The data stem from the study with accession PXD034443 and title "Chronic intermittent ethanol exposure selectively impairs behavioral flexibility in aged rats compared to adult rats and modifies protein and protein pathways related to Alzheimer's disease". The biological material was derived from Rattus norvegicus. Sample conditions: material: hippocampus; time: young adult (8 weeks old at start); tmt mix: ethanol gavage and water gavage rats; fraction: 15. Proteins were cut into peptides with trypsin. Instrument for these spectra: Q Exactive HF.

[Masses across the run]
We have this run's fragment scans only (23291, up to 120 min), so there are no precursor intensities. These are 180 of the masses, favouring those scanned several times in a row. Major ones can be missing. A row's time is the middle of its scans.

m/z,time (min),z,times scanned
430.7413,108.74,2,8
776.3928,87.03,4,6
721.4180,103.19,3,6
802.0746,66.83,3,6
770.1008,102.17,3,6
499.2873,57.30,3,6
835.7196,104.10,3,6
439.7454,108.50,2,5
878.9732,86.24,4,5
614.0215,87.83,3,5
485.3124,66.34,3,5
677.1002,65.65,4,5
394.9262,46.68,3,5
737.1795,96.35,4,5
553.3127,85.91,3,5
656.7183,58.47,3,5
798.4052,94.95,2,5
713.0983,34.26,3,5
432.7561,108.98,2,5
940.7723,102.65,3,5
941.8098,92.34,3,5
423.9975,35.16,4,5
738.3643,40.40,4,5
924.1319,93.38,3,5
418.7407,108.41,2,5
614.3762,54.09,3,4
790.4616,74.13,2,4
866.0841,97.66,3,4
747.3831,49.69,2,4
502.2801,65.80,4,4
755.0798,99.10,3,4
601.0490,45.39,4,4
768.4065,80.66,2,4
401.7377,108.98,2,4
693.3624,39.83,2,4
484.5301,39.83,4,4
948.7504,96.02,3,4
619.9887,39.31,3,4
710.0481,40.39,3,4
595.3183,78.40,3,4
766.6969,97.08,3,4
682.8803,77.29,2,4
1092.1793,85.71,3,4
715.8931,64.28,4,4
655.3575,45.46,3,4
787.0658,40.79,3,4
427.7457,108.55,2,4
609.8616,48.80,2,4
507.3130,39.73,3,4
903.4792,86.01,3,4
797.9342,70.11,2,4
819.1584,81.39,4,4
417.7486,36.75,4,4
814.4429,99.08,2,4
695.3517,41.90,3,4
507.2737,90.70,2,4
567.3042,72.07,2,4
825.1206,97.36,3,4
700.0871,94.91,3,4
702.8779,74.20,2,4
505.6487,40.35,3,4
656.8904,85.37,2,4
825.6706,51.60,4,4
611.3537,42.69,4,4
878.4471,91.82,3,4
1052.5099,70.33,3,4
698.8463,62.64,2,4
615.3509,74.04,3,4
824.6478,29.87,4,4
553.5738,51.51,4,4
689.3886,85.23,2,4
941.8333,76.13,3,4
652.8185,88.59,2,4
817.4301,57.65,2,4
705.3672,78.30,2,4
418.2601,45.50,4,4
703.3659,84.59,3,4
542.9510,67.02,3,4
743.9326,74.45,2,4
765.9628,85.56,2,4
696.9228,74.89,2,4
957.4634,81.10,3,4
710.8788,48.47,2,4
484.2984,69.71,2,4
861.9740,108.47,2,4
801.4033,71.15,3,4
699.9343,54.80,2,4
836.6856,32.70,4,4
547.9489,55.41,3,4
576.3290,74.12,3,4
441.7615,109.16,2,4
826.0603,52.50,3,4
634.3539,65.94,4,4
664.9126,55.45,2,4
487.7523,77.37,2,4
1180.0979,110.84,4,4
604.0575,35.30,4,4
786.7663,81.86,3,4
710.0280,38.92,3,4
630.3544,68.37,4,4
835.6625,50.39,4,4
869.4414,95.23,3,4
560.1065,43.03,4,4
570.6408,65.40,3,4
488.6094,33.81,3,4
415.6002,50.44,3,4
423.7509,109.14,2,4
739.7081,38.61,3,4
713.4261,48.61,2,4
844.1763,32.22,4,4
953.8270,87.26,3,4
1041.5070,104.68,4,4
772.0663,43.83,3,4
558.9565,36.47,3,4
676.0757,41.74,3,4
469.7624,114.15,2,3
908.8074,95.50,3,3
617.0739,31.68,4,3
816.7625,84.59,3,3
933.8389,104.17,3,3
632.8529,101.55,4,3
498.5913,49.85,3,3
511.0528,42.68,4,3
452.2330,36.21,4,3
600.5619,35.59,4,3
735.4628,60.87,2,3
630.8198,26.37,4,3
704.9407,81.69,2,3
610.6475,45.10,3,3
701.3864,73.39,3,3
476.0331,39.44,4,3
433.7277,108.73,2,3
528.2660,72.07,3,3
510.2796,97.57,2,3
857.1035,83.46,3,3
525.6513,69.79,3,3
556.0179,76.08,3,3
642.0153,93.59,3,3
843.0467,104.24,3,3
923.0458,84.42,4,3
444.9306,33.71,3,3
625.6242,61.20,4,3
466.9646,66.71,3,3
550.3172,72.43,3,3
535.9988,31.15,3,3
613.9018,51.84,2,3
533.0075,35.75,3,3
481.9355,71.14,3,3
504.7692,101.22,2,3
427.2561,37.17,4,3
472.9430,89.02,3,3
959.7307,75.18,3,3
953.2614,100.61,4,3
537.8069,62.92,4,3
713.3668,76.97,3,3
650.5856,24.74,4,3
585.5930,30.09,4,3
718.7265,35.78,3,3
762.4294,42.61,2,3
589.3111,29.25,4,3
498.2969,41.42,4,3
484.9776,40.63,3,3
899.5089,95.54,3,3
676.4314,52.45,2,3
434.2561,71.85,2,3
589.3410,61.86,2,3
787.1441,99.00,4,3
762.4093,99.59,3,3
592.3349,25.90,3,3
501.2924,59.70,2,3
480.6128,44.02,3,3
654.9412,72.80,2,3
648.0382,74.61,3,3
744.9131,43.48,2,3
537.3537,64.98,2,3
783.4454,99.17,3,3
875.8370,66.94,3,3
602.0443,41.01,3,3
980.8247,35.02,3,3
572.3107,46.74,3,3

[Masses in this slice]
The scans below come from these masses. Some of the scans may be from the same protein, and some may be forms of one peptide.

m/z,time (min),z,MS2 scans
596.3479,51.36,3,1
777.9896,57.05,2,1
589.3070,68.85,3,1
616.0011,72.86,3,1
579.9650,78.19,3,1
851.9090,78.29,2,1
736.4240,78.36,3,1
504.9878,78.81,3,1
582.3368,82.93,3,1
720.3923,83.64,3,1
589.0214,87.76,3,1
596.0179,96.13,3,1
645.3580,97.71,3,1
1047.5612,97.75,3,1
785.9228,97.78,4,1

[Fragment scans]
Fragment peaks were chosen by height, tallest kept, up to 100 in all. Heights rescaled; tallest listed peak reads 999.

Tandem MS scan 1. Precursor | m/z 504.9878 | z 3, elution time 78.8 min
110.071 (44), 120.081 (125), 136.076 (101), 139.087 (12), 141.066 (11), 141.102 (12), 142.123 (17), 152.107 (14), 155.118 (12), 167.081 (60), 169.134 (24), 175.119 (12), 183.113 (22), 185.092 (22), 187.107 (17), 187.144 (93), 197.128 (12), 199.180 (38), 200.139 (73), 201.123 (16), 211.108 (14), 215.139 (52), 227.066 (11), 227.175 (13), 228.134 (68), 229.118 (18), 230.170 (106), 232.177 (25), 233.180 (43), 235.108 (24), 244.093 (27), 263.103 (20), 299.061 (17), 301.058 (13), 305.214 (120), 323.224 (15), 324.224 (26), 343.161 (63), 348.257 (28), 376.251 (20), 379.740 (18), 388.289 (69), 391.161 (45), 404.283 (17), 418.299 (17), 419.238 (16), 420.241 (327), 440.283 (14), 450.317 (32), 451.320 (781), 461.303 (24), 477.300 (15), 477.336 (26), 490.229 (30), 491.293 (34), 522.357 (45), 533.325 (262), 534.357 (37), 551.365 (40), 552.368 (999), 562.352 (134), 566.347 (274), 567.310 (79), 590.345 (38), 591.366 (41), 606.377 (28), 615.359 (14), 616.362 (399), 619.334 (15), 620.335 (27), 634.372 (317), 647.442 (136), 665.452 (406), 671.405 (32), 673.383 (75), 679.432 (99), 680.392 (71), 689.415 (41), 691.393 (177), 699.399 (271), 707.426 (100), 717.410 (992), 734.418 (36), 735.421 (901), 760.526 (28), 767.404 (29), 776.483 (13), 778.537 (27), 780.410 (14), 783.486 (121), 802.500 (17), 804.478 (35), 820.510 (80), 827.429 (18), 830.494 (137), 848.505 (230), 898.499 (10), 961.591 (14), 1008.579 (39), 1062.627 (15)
Proposed peptides:
1. [+304.2071]-DLTTILTK[+304.2071], very strong, 99%
Protein: Spectrin repeat containing nuclear envelope protein 1 (Syne1, A0ABK0LEP2)
Fragment annotation:
451.320 → y1 +K[+304.2071]
552.368 → y2 +T
665.452 → y3 +L
778.537 → y4 +I
420.241 → b1 +[+304.2071]-D
533.325 → b2 +L
634.372 → b3 +T
735.421 → b4 +T
848.505 → b5 +I
961.591 → b6 +L
1062.627 → b7 +T
534.357 → y2-H2O
647.442 → y3-H2O
324.224 → y3-H2O++
760.526 → y4-H2O
616.362 → b3-H2O
717.410 → b4-H2O
830.494 → b5-H2O
606.377 → a3
707.426 → a4
820.510 → a5
187.144 → int LT-CO
197.128 → int LT-H2O
199.180 → int IL-CO
215.139 → int LT
227.175 → int IL
305.214 → whole tag

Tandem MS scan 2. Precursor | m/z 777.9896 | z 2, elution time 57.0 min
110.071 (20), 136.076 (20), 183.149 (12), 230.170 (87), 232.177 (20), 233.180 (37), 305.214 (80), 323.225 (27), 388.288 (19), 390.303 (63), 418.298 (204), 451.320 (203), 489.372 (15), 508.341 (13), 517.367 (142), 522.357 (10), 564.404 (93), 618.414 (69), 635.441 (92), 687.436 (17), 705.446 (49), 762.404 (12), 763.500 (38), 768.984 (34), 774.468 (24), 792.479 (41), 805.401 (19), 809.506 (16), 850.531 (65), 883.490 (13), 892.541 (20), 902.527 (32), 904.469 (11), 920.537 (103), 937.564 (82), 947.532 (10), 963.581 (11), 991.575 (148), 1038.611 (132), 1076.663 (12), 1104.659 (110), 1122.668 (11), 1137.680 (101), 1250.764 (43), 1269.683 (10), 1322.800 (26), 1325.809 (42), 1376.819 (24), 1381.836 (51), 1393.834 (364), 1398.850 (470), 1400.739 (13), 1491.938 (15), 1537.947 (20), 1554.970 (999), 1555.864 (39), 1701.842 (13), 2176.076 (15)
Proposed peptides:
1. [+304.2071]-LVTSSQALK[+304.2071], very strong, 99%
Protein: Spectrin repeat containing nuclear envelope protein 1 (Syne1, A0ABK0LEP2)
Fragment annotation:
451.320 → y1 +K[+304.2071]
564.404 → y2 +L
635.441 → y3 +A
763.500 → y4 +Q
850.531 → y5 +S
937.564 → y6 +S
1038.611 → y7 +T
1137.680 → y8 +V
418.298 → b1 +[+304.2071]-L
517.367 → b2 +V
618.414 → b3 +T
705.446 → b4 +S
792.479 → b5 +S
920.537 → b6 +Q
991.575 → b7 +A
1104.659 → b8 +L
687.436 → b4-H2O
774.468 → b5-H2O
902.527 → b6-H2O
390.303 → a1
489.372 → a2
892.541 → a6
963.581 → a7
1076.663 → a8
768.984 → prec-H2O++
1554.970 → prec
305.214 → whole tag

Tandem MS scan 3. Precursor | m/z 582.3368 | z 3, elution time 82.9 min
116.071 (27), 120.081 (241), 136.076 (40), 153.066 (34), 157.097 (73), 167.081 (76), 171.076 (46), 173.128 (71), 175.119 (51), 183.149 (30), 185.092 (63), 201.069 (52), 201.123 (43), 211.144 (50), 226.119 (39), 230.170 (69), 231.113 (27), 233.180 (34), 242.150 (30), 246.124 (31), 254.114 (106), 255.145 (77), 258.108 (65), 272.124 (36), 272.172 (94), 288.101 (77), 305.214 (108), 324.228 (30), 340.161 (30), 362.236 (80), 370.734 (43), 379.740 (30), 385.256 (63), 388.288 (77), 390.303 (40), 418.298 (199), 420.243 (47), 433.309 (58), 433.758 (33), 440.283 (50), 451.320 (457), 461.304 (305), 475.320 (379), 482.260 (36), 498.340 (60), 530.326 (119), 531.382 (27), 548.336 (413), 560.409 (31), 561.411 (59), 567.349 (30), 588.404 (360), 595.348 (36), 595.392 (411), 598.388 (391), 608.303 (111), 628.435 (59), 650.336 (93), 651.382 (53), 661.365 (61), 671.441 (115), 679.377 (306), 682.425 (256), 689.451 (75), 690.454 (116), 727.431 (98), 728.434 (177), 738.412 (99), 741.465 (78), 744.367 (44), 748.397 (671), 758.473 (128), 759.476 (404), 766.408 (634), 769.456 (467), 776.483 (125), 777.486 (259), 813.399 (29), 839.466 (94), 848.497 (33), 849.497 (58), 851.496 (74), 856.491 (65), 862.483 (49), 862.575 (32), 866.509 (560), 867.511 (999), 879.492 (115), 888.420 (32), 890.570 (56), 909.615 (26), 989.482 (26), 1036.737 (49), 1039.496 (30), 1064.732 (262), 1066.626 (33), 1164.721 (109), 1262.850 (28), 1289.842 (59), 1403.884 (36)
Proposed peptides:
1. [+304.2071]-GVSMSLPSSPLLPR, very strong, 99%
Protein: Protein TANC1 (Tanc1, Q6F6B3)
Fragment annotation:
175.119 → y1 +R
272.172 → y2 +P
385.256 → y3 +L
498.340 → y4 +L
595.392 → y5 +P
682.425 → y6 +S
769.456 → y7 +S
866.509 → y8 +P
433.758 → y8++
1066.626 → y10 +SL
362.236 → b1 +[+304.2071]-G
461.304 → b2 +V
548.336 → b3 +S
679.377 → b4 +M
766.408 → b5 +S
879.492 → b6 +L
255.145 → y2-NH3
848.497 → y8-H2O
530.326 → b3-H2O
661.365 → b4-H2O
748.397 → b5-H2O
433.309 → a2
651.382 → a4
738.412 → a5
851.496 → a6
254.114 → int PSS-H2O
272.124 → int PSS
324.228 → int PLL
482.260 → int PSSPL
595.348 → int PSSPLL
305.214 → whole tag
Probably co-isolated: [+304.2071]-LGITSLQEFK[+304.2071], 3+, precursor 582.02. Ions: y1 451.320, b2 475.320, b3 588.404, y2 598.388, b4 689.451, y3 727.431, b5 776.483

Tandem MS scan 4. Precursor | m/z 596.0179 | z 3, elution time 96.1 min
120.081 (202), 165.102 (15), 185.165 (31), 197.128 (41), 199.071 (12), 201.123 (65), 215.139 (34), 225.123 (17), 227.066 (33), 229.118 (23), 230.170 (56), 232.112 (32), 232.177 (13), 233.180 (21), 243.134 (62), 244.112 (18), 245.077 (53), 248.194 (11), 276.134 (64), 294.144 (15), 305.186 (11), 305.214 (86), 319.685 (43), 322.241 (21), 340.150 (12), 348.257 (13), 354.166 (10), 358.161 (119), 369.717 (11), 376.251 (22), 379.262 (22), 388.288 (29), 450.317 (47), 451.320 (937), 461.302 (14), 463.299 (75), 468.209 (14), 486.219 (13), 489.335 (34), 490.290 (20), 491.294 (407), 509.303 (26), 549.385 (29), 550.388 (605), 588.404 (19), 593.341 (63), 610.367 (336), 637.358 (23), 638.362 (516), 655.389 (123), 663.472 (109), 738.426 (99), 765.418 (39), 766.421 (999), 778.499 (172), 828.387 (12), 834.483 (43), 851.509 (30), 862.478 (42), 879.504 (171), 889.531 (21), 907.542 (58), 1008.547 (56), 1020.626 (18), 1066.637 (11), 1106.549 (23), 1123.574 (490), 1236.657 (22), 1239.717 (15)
Proposed peptides:
1. [+304.2071]-WFQLEDLVK[+304.2071], very strong, 99%
Protein: Spectrin repeat containing nuclear envelope protein 1 (Syne1, A0ABK0LEP2)
Fragment annotation:
451.320 → y1 +K[+304.2071]
550.388 → y2 +V
663.472 → y3 +L
778.499 → y4 +D
907.542 → y5 +E
1020.626 → y6 +L
491.294 → b1 +[+304.2071]-W
638.362 → b2 +F
766.421 → b3 +Q
879.504 → b4 +L
1008.547 → b5 +E
1123.574 → b6 +D
1236.657 → b7 +L
889.531 → y5-H2O
862.478 → b4-NH3
1106.549 → b6-NH3
463.299 → a1
610.367 → a2
738.426 → a3
851.509 → a4
201.123 → int DL-CO
215.139 → int LE-CO
225.123 → int LE-H2O
227.066 → int ED-H2O
229.118 → int DL
243.134 → int LE
245.077 → int ED
276.134 → int FQ
340.150 → int LED-H2O
358.161 → int LED
486.219 → int QLED
120.081 → immonium F
305.214 → whole tag

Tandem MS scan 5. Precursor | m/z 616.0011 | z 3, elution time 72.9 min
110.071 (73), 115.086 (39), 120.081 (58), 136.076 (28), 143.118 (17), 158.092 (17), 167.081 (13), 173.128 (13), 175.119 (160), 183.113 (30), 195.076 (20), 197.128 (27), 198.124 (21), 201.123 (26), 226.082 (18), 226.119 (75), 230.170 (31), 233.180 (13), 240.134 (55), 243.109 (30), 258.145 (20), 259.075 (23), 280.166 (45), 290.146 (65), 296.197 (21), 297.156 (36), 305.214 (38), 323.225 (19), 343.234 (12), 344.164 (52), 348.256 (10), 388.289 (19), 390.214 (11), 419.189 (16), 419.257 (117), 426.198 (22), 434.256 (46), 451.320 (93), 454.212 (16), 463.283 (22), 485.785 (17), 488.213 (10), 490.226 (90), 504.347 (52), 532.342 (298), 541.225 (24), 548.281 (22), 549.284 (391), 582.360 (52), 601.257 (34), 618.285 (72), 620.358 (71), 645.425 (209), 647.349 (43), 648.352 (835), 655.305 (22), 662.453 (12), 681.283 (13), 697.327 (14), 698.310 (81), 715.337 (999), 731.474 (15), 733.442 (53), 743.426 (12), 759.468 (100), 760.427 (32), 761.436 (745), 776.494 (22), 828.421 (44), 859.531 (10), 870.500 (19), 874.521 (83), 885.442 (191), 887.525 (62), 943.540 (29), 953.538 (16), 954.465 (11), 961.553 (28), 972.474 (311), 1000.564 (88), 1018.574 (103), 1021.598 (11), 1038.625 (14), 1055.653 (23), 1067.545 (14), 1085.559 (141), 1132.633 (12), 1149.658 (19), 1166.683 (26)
Proposed peptides:
1. [+304.2071]-EDVILSGLPQAEDR, very strong, 99%
Protein: Spectrin repeat containing nuclear envelope protein 1 (Syne1, A0ABK0LEP2)
Fragment annotation:
175.119 → y1 +R
290.146 → y2 +D
419.189 → y3 +E
490.226 → y4 +A
618.285 → y5 +Q
715.337 → y6 +P
828.421 → y7 +L
885.442 → y8 +G
972.474 → y9 +S
1085.559 → y10 +L
434.256 → b1 +[+304.2071]-E
549.284 → b2 +D
648.352 → b3 +V
761.436 → b4 +I
874.521 → b5 +L
961.553 → b6 +S
1018.574 → b7 +G
158.092 → y1-NH3
601.257 → y5-NH3
697.327 → y6-H2O
698.310 → y6-NH3
954.465 → y9-H2O
1067.545 → y10-H2O
743.426 → b4-H2O
943.540 → b6-H2O
1000.564 → b7-H2O
620.358 → a3
733.442 → a4
173.128 → int LS-CO
183.113 → int LS-H2O
198.124 → int PQ-CO
201.123 → int LS
226.119 → int PQ
240.134 → int LSG-H2O
258.145 → int LSG
297.156 → int PQA
426.198 → int PQAE
541.225 → int PQAED
305.214 → whole tag

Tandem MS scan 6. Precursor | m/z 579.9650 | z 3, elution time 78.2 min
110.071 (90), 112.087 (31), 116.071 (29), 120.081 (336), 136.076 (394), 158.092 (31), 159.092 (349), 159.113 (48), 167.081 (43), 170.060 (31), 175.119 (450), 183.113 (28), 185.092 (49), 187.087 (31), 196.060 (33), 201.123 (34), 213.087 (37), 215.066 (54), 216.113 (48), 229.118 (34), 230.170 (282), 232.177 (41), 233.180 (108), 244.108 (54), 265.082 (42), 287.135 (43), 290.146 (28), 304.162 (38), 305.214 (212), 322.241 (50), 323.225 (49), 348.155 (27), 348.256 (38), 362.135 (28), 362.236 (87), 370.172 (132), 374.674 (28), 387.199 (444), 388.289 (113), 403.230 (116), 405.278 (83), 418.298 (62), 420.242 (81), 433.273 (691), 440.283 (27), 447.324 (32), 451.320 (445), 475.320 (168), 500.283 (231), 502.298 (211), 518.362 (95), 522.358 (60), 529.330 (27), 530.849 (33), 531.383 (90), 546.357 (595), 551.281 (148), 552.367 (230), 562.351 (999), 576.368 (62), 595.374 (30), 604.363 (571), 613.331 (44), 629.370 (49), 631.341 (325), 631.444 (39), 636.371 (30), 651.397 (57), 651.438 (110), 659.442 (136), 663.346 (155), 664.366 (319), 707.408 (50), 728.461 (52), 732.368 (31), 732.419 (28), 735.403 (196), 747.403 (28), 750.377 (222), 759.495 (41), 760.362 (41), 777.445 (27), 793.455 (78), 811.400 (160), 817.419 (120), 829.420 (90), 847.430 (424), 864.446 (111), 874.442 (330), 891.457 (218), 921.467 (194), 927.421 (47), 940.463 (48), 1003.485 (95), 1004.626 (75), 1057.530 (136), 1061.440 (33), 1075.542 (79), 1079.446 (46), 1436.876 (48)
Proposed peptides:
1. [+304.2071]-GLEMEGWEVVER, very strong, 99%
Protein: DnaJ homolog subfamily C member 11 (Dnajc11, A6IUF7)
Fragment annotation:
175.119 → y1 +R
304.162 → y2 +E
403.230 → y3 +V
502.298 → y4 +V
631.341 → y5 +E
817.419 → y6 +W
874.442 → y7 +G
1003.485 → y8 +E
362.236 → b1 +[+304.2071]-G
475.320 → b2 +L
604.363 → b3 +E
735.403 → b4 +M
864.446 → b5 +E
921.467 → b6 +G
158.092 → y1-NH3
287.135 → y2-NH3
613.331 → y5-H2O
447.324 → a2
576.368 → a3
707.408 → a4
112.087 → immonium R-NH3
159.092 → immonium W
305.214 → whole tag

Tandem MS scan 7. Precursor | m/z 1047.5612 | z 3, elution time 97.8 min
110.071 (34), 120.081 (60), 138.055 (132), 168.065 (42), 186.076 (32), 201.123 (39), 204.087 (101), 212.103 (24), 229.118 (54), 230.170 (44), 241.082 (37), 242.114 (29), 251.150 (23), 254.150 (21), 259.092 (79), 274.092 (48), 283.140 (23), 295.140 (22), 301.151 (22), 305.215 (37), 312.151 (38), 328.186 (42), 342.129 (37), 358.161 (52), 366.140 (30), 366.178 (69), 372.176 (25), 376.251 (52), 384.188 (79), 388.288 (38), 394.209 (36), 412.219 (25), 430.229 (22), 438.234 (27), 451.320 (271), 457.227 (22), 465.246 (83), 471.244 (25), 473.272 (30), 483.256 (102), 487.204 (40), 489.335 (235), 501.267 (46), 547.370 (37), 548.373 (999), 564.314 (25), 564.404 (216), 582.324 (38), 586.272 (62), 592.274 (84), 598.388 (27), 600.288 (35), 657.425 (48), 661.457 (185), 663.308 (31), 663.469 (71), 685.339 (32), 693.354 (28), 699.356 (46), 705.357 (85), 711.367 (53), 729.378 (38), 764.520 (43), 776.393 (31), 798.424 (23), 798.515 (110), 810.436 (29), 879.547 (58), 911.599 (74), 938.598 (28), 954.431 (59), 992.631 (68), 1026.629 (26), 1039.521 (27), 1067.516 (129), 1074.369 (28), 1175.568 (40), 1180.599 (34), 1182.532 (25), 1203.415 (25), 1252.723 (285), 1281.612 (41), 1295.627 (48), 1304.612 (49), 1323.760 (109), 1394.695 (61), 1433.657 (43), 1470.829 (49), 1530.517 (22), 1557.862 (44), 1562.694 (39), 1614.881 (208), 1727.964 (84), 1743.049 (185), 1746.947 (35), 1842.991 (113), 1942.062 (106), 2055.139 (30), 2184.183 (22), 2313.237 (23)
Proposed peptides:
1. AAGTTVVEVEEIVDIGSFAPEDIHIPK[+304.2071], very strong, 99%
Protein: Succinyl-CoA:3-ketoacid coenzyme A transferase 1, mitochondrial (Oxct1, B2GV06)
Fragment annotation:
451.320 → y1 +K[+304.2071]
548.373 → y2 +P
661.457 → y3 +I
798.515 → y4 +H
911.599 → y5 +I
1026.629 → y6 +D
1252.723 → y8 +PE
1323.760 → y9 +A
1470.829 → y10 +F
1557.862 → y11 +S
1614.881 → y12 +G
1727.964 → y13 +I
1842.991 → y14 +D
1942.062 → y15 +V
2055.139 → y16 +I
2184.183 → y17 +E
2313.237 → y18 +E
301.151 → b4
501.267 → b6 +TV
729.378 → b8 +VE
283.140 → b4-H2O
384.188 → b5-H2O
483.256 → b6-H2O
582.324 → b7-H2O
711.367 → b8-H2O
810.436 → b9-H2O
473.272 → a6
201.123 → int TV
229.118 → int VE
241.082 → int EE-H2O
251.150 → int IH
259.092 → int EE
328.186 → int VVE
342.129 → int PED
358.161 → int EVE
366.178 → int DIH
372.176 → int EEI
457.227 → int VEVE
471.244 → int VEEI
487.204 → int EVEE
592.274 → int PEDIH
705.357 → int PEDIHI
110.071 → immonium H
120.081 → immonium F
305.215 → whole tag

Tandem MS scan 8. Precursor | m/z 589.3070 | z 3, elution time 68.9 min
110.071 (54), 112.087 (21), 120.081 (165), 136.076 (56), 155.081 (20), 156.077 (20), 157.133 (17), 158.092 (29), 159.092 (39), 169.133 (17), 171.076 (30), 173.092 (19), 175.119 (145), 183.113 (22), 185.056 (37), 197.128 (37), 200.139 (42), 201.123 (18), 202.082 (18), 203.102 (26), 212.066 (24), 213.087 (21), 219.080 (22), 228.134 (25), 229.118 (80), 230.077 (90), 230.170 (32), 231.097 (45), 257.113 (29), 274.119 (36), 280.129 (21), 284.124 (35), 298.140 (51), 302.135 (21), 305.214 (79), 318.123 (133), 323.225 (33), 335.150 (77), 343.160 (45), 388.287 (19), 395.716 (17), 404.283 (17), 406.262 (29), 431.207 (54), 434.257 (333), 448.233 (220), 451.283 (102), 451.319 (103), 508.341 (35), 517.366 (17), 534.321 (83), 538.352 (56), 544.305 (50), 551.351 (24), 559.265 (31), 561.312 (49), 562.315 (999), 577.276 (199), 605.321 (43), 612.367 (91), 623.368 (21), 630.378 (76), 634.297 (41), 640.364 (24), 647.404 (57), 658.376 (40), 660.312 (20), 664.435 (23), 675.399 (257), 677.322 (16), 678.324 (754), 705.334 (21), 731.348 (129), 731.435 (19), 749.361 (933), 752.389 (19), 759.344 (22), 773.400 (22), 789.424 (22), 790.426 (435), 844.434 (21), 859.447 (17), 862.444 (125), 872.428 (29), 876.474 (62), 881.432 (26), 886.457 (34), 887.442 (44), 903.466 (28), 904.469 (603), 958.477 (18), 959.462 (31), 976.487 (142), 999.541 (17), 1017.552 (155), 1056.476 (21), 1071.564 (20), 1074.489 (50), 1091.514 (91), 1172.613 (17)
Proposed peptides:
1. [+304.2071]-EQIDNLATELC[+57.0215]R, very strong, 99%
Protein: SNARE-associated protein Snapin (Snapin, P60192)
Fragment annotation:
175.119 → y1 +R
335.150 → y2 +C[+57.0215]
448.233 → y3 +L
577.276 → y4 +E
678.324 → y5 +T
749.361 → y6 +A
862.444 → y7 +L
976.487 → y8 +N
1091.514 → y9 +D
434.257 → b1 +[+304.2071]-E
562.315 → b2 +Q
675.399 → b3 +I
790.426 → b4 +D
904.469 → b5 +N
1017.552 → b6 +L
158.092 → y1-NH3
318.123 → y2-NH3
431.207 → y3-NH3
559.265 → y4-H2O
660.312 → y5-H2O
731.348 → y6-H2O
844.434 → y7-H2O
958.477 → y8-H2O
959.462 → y8-NH3
1074.489 → y9-NH3
544.305 → b2-H2O
658.376 → b3-NH3
773.400 → b4-NH3
886.457 → b5-H2O
887.442 → b5-NH3
999.541 → b6-H2O
1071.564 → b7-NH3
1172.613 → b8-NH3
406.262 → a1
534.321 → a2
647.404 → a3
876.474 → a5
155.081 → int AT-H2O
173.092 → int AT
200.139 → int NL-CO
201.123 → int ID-CO
202.082 → int DN-CO
203.102 → int TE-CO
213.087 → int TE-H2O
228.134 → int NL
229.118 → int ID
230.077 → int DN
231.097 → int TE
284.124 → int ATE-H2O
302.135 → int ATE
343.160 → int IDN
112.087 → immonium R-NH3
305.214 → whole tag

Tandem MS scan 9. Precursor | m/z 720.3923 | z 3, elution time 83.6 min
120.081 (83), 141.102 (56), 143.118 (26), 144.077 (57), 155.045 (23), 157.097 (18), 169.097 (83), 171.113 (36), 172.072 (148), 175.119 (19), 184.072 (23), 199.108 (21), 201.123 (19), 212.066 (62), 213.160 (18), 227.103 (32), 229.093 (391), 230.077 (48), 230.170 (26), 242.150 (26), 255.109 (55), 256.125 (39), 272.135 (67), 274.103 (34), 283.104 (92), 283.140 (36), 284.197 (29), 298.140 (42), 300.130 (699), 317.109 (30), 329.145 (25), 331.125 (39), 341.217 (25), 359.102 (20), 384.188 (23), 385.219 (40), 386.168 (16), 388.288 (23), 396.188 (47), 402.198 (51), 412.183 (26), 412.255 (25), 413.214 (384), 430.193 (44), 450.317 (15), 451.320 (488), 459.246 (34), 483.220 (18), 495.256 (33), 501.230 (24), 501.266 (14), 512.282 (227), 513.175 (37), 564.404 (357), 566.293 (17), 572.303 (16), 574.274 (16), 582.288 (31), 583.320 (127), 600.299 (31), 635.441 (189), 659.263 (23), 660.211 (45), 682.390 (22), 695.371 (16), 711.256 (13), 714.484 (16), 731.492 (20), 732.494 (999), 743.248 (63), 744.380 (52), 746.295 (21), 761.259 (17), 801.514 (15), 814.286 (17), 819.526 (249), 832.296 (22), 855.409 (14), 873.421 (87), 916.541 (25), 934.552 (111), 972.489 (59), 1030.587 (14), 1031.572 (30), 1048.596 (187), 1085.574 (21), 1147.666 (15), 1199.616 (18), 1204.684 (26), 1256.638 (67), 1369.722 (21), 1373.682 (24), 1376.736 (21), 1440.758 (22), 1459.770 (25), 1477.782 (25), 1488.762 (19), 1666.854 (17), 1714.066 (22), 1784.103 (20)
Proposed peptides: unassigned

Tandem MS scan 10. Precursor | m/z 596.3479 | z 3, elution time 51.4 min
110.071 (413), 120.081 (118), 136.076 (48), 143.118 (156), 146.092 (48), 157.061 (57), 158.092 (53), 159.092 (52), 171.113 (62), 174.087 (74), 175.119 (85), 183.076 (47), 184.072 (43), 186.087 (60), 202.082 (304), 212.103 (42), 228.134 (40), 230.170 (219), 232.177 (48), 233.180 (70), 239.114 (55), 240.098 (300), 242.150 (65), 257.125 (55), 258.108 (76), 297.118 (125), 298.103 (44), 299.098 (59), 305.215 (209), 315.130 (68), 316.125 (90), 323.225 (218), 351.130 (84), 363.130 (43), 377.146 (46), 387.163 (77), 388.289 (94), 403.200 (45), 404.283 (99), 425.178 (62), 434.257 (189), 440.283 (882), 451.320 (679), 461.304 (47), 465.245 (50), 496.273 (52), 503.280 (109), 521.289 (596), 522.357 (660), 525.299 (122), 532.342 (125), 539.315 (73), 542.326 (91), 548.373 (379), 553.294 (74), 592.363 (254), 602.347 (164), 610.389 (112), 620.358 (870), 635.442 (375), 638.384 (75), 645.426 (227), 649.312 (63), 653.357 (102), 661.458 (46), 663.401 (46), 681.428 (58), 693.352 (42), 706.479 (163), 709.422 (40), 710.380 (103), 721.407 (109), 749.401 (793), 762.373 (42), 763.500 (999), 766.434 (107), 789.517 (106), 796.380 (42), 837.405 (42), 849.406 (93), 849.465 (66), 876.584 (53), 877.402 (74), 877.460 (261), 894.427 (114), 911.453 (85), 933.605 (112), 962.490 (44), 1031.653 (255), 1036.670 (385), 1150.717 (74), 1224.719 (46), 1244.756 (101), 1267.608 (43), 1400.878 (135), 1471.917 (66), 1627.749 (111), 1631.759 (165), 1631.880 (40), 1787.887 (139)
Proposed peptides:
1. [+304.2071]-NSNAYGIGALAK[+304.2071], very strong, 99%
Protein: Protein FAM131B (Fam131b, Q568Z1)
Fragment annotation:
451.320 → y1 +K[+304.2071]
522.357 → y2 +A
635.442 → y3 +L
706.479 → y4 +A
763.500 → y5 +G
876.584 → y6 +I
933.605 → y7 +G
911.453 → b6
837.405 → b5-NH3
894.427 → b6-NH3
228.134 → int GIG
242.150 → int IGA
136.076 → immonium Y
305.215 → whole tag

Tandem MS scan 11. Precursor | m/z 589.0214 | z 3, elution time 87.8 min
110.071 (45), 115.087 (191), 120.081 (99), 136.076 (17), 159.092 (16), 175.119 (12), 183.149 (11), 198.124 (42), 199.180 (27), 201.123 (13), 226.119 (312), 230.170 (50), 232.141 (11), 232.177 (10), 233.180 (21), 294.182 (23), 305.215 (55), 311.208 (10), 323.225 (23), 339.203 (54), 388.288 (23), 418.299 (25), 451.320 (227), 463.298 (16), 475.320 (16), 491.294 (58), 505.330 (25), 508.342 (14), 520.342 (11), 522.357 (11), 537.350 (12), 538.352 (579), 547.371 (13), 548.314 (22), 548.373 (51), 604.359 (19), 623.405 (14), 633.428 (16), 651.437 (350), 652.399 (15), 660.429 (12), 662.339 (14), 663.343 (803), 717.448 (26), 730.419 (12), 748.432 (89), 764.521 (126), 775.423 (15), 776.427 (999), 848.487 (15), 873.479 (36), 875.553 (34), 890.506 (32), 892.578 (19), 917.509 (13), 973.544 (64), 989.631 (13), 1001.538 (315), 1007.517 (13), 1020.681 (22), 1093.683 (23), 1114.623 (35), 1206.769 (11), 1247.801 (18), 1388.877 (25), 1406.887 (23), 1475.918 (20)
Proposed peptides:
1. [+304.2071]-WGDLPQIISK[+304.2071], very strong, 99%
Protein: Spectrin repeat containing nuclear envelope protein 1 (Syne1, A0ABK0LEP2)
Fragment annotation:
451.320 → y1 +K[+304.2071]
538.352 → y2 +S
651.437 → y3 +I
764.521 → y4 +I
892.578 → y5 +Q
989.631 → y6 +P
491.294 → b1 +[+304.2071]-W
548.314 → b2 +G
663.343 → b3 +D
776.427 → b4 +L
873.479 → b5 +P
1001.538 → b6 +Q
1114.623 → b7 +I
520.342 → y2-H2O
633.428 → y3-H2O
875.553 → y5-NH3
463.298 → a1
748.432 → a4
973.544 → a6
198.124 → int PQ-CO
201.123 → int IS
226.119 → int PQ
339.203 → int LPQ
159.092 → immonium W
305.215 → whole tag

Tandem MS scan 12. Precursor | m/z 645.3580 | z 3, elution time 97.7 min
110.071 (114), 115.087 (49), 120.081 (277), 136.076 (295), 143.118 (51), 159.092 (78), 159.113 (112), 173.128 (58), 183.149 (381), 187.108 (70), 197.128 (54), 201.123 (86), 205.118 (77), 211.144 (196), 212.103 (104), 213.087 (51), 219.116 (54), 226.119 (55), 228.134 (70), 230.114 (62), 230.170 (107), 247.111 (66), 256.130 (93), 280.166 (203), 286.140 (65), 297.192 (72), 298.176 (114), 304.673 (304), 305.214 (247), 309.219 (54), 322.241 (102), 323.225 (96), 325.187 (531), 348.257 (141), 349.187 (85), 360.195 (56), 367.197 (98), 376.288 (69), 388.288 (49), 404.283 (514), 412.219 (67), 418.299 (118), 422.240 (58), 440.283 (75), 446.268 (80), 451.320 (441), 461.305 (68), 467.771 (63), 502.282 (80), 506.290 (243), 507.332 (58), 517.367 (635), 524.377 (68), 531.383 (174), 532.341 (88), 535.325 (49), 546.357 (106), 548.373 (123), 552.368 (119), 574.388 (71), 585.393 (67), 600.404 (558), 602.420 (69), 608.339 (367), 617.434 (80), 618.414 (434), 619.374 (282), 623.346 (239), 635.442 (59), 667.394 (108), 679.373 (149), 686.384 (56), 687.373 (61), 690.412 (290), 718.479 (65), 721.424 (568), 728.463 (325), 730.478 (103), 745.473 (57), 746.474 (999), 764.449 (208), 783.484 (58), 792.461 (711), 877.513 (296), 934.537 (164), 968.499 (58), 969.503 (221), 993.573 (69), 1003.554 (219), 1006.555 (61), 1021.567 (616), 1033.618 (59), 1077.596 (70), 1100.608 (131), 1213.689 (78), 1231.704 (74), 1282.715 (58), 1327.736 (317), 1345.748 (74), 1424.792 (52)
Proposed peptides:
1. [+304.2071]-VLTQMGSPLNPISSVS, very strong, 99%
Protein: Mothers against decapentaplegic homolog 5 (Smad5, Q9R1V3)
Fragment annotation:
205.118 → y2 +VS
404.283 → b1 +[+304.2071]-V
517.367 → b2 +L
618.414 → b3 +T
746.474 → b4 +Q
877.513 → b5 +M
934.537 → b6 +G
1021.567 → b7 +S
1231.704 → b9 +PL
1345.748 → b10 +N
187.108 → y2-H2O
600.404 → b3-H2O
728.463 → b4-H2O
1003.554 → b7-H2O
1100.608 → b8-H2O
1213.689 → b9-H2O
1327.736 → b10-H2O
1424.792 → b11-H2O
376.288 → a1
718.479 → a4
993.573 → a7
280.166 → int SPL-H2O
298.176 → int SPL
325.187 → int PLN
412.219 → int SPLN
422.240 → int PLNP
535.325 → int PLNPI
305.214 → whole tag

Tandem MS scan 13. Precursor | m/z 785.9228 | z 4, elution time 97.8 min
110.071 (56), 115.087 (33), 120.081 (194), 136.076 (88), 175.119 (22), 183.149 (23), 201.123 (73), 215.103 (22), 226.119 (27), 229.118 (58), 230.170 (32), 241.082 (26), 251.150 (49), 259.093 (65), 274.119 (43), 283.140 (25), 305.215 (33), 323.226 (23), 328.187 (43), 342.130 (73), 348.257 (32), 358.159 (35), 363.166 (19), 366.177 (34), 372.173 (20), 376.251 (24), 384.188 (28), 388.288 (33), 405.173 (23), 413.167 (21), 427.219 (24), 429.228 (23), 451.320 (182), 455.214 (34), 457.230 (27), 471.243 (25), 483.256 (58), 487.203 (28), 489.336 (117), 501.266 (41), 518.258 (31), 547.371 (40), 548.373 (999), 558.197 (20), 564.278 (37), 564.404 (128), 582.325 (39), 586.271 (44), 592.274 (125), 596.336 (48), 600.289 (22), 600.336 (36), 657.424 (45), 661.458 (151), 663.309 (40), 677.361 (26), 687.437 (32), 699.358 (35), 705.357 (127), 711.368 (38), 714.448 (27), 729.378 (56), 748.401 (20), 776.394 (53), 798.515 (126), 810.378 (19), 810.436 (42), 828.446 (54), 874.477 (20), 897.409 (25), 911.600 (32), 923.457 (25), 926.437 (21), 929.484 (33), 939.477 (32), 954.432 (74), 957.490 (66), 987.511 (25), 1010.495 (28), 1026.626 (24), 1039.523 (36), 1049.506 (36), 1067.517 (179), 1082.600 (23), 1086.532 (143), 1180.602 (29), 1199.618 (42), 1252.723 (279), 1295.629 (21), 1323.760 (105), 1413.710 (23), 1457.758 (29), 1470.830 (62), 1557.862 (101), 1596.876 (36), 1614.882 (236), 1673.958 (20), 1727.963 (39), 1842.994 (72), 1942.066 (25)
Same neutral mass as scan 7, in a different charge state and at about the same time. Shared peaks include scan 7's y8, y9, y10, y11, y12, y13, y14 and y15.
Proposed peptides:
1. AAGTTVVEVEEIVDIGSFAPEDIHIPK[+304.2071], very strong, 99%
Protein: Succinyl-CoA:3-ketoacid coenzyme A transferase 1, mitochondrial (Oxct1, B2GV06)
Fragment annotation:
451.320 → y1 +K[+304.2071]
548.373 → y2 +P
661.458 → y3 +I
798.515 → y4 +H
911.600 → y5 +I
1026.626 → y6 +D
1252.723 → y8 +PE
1323.760 → y9 +A
1470.830 → y10 +F
1557.862 → y11 +S
1614.882 → y12 +G
1727.963 → y13 +I
1842.994 → y14 +D
1942.066 → y15 +V
501.266 → b6
600.336 → b7 +V
729.378 → b8 +E
828.446 → b9 +V
957.490 → b10 +E
1086.532 → b11 +E
1199.618 → b12 +I
1413.710 → b14 +VD
1596.876 → y12-H2O
283.140 → b4-H2O
384.188 → b5-H2O
483.256 → b6-H2O
582.325 → b7-H2O
711.368 → b8-H2O
810.436 → b9-H2O
939.477 → b10-H2O
115.087 → a2
201.123 → int TV
215.103 → int VD
229.118 → int VE
241.082 → int EE-H2O
251.150 → int IH
259.093 → int EE
328.187 → int VVE
342.130 → int PED
358.159 → int EVE
363.166 → int GSFA
366.177 → int DIH
413.167 → int APED
455.214 → int PEDI
457.230 → int VEVE
471.243 → int VEEI
487.203 → int EVEE
592.274 → int PEDIH
705.357 → int PEDIHI
110.071 → immonium H
120.081 → immonium F
305.215 → whole tag

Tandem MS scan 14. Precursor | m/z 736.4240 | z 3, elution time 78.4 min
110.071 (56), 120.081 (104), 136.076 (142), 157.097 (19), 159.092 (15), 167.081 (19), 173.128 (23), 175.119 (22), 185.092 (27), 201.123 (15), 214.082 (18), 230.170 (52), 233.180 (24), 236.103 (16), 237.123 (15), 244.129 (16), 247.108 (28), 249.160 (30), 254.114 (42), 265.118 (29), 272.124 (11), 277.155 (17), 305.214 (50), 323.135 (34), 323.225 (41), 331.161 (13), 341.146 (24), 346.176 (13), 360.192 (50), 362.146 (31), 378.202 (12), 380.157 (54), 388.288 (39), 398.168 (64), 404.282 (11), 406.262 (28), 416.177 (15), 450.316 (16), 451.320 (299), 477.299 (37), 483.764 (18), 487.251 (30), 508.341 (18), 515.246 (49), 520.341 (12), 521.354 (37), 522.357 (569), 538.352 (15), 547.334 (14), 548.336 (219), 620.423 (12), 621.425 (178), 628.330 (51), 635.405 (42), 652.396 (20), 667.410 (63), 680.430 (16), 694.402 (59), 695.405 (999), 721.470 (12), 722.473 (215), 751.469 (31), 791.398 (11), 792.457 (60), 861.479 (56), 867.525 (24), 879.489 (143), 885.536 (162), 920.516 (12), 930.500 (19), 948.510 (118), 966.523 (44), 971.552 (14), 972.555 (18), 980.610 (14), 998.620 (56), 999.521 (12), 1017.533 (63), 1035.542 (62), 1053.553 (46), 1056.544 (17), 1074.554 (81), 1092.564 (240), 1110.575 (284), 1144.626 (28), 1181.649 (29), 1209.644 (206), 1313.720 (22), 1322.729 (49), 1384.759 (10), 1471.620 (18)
Proposed peptides:
1. [+304.2071]-TAAFPSSSGVLYTVAK[+304.2071], very strong, 99%
Protein: Spectrin repeat containing nuclear envelope protein 1 (Syne1, A0ABK0LEP2)
Fragment annotation:
451.320 → y1 +K[+304.2071]
522.357 → y2 +A
621.425 → y3 +V
722.473 → y4 +T
885.536 → y5 +Y
998.620 → y6 +L
406.262 → b1 +[+304.2071]-T
477.299 → b2 +A
548.336 → b3 +A
695.405 → b4 +F
792.457 → b5 +P
879.489 → b6 +S
966.523 → b7 +S
1053.553 → b8 +S
1110.575 → b9 +G
1209.644 → b10 +V
1322.729 → b11 +L
867.525 → y5-H2O
980.610 → y6-H2O
861.479 → b6-H2O
948.510 → b7-H2O
1035.542 → b8-H2O
1092.564 → b9-H2O
520.341 → a3
667.410 → a4
1181.649 → a10
157.097 → int GV
167.081 → int PS-H2O
173.128 → int TV-CO
185.092 → int PS
201.123 → int TV
237.123 → int YT-CO
244.129 → int SGV
247.108 → int YT-H2O
249.160 → int LY-CO
254.114 → int PSS-H2O
265.118 → int YT
272.124 → int PSS
277.155 → int LY
331.161 → int SSGV
360.192 → int LYT-H2O
378.202 → int LYT
416.177 → int PSSSG
515.246 → int PSSSGV
120.081 → immonium F
136.076 → immonium Y
305.214 → whole tag

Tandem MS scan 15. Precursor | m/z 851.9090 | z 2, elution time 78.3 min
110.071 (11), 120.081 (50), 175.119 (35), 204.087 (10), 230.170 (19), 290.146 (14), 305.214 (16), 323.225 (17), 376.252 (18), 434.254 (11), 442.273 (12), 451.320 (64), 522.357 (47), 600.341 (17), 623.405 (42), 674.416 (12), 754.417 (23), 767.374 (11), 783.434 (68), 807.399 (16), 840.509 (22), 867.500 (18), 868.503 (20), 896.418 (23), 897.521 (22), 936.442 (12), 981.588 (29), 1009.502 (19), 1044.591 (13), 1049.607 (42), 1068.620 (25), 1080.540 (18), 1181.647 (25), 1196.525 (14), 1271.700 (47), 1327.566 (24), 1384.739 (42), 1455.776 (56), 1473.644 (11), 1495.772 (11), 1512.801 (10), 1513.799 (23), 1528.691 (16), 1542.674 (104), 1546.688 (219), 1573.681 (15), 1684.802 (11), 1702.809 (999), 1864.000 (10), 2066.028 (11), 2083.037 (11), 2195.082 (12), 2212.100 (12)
Proposed peptides:
1. [+304.2071]-AMMEEIAGFEDR, strong, 90%
Protein: Spectrin repeat containing nuclear envelope protein 1 (Syne1, A0ABK0LEP2)
Fragment annotation:
175.119 → y1 +R
290.146 → y2 +D
807.399 → y7
936.442 → y8 +E
1196.525 → y10 +ME
1327.566 → y11 +M
376.252 → b1 +[+304.2071]-A
767.374 → b4 +MME
896.418 → b5 +E
1009.502 → b6 +I
1080.540 → b7 +A
1528.691 → b11
1702.809 → prec
120.081 → immonium F
305.214 → whole tag
Probably co-isolated: [+304.2071]-HTGPGILSMANAGPNTNGSQFFIC[+57.0215]TAK[+304.2071], 4+, precursor 850.69. Ions: y1 451.320, y2 522.357, b3 600.341, y3 623.405, b5 754.417, y4 783.434, b6 867.500

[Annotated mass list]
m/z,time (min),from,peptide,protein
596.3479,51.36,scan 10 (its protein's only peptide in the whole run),[+304.2071]-NSNAYGIGALAK[+304.2071],Fam131b (rests on one peptide)
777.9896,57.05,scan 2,[+304.2071]-LVTSSQALK[+304.2071],Syne1
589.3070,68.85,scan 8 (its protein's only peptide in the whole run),[+304.2071]-EQIDNLATELC[+57.0215]R,Snapin (rests on one peptide)
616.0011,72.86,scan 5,[+304.2071]-EDVILSGLPQAEDR,Syne1
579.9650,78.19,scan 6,[+304.2071]-GLEMEGWEVVER,Dnajc11
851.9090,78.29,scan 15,[+304.2071]-AMMEEIAGFEDR,Syne1
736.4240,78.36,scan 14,[+304.2071]-TAAFPSSSGVLYTVAK[+304.2071],Syne1
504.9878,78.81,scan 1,[+304.2071]-DLTTILTK[+304.2071],Syne1
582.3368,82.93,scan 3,[+304.2071]-GVSMSLPSSPLLPR,Tanc1
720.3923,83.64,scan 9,unknown,-
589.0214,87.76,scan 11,[+304.2071]-WGDLPQIISK[+304.2071],Syne1
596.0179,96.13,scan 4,[+304.2071]-WFQLEDLVK[+304.2071],Syne1
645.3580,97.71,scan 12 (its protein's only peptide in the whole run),[+304.2071]-VLTQMGSPLNPISSVS,Smad5 (rests on one peptide)
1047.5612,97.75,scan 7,AAGTTVVEVEEIVDIGSFAPEDIHIPK[+304.2071],Oxct1
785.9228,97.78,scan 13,AAGTTVVEVEEIVDIGSFAPEDIHIPK[+304.2071],Oxct1

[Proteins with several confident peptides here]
- Scans 1, 2, 4, 5, 11, 14 and 15: 7 peptides of Spectrin repeat containing nuclear envelope protein 1 (Syne1, A0ABK0LEP2). These scans cover residues 872-880, 1734-1743, 3545-3558, 3956-3967, 4313-4321, 5428-5435 and 8024-8039 of its 8820 residues.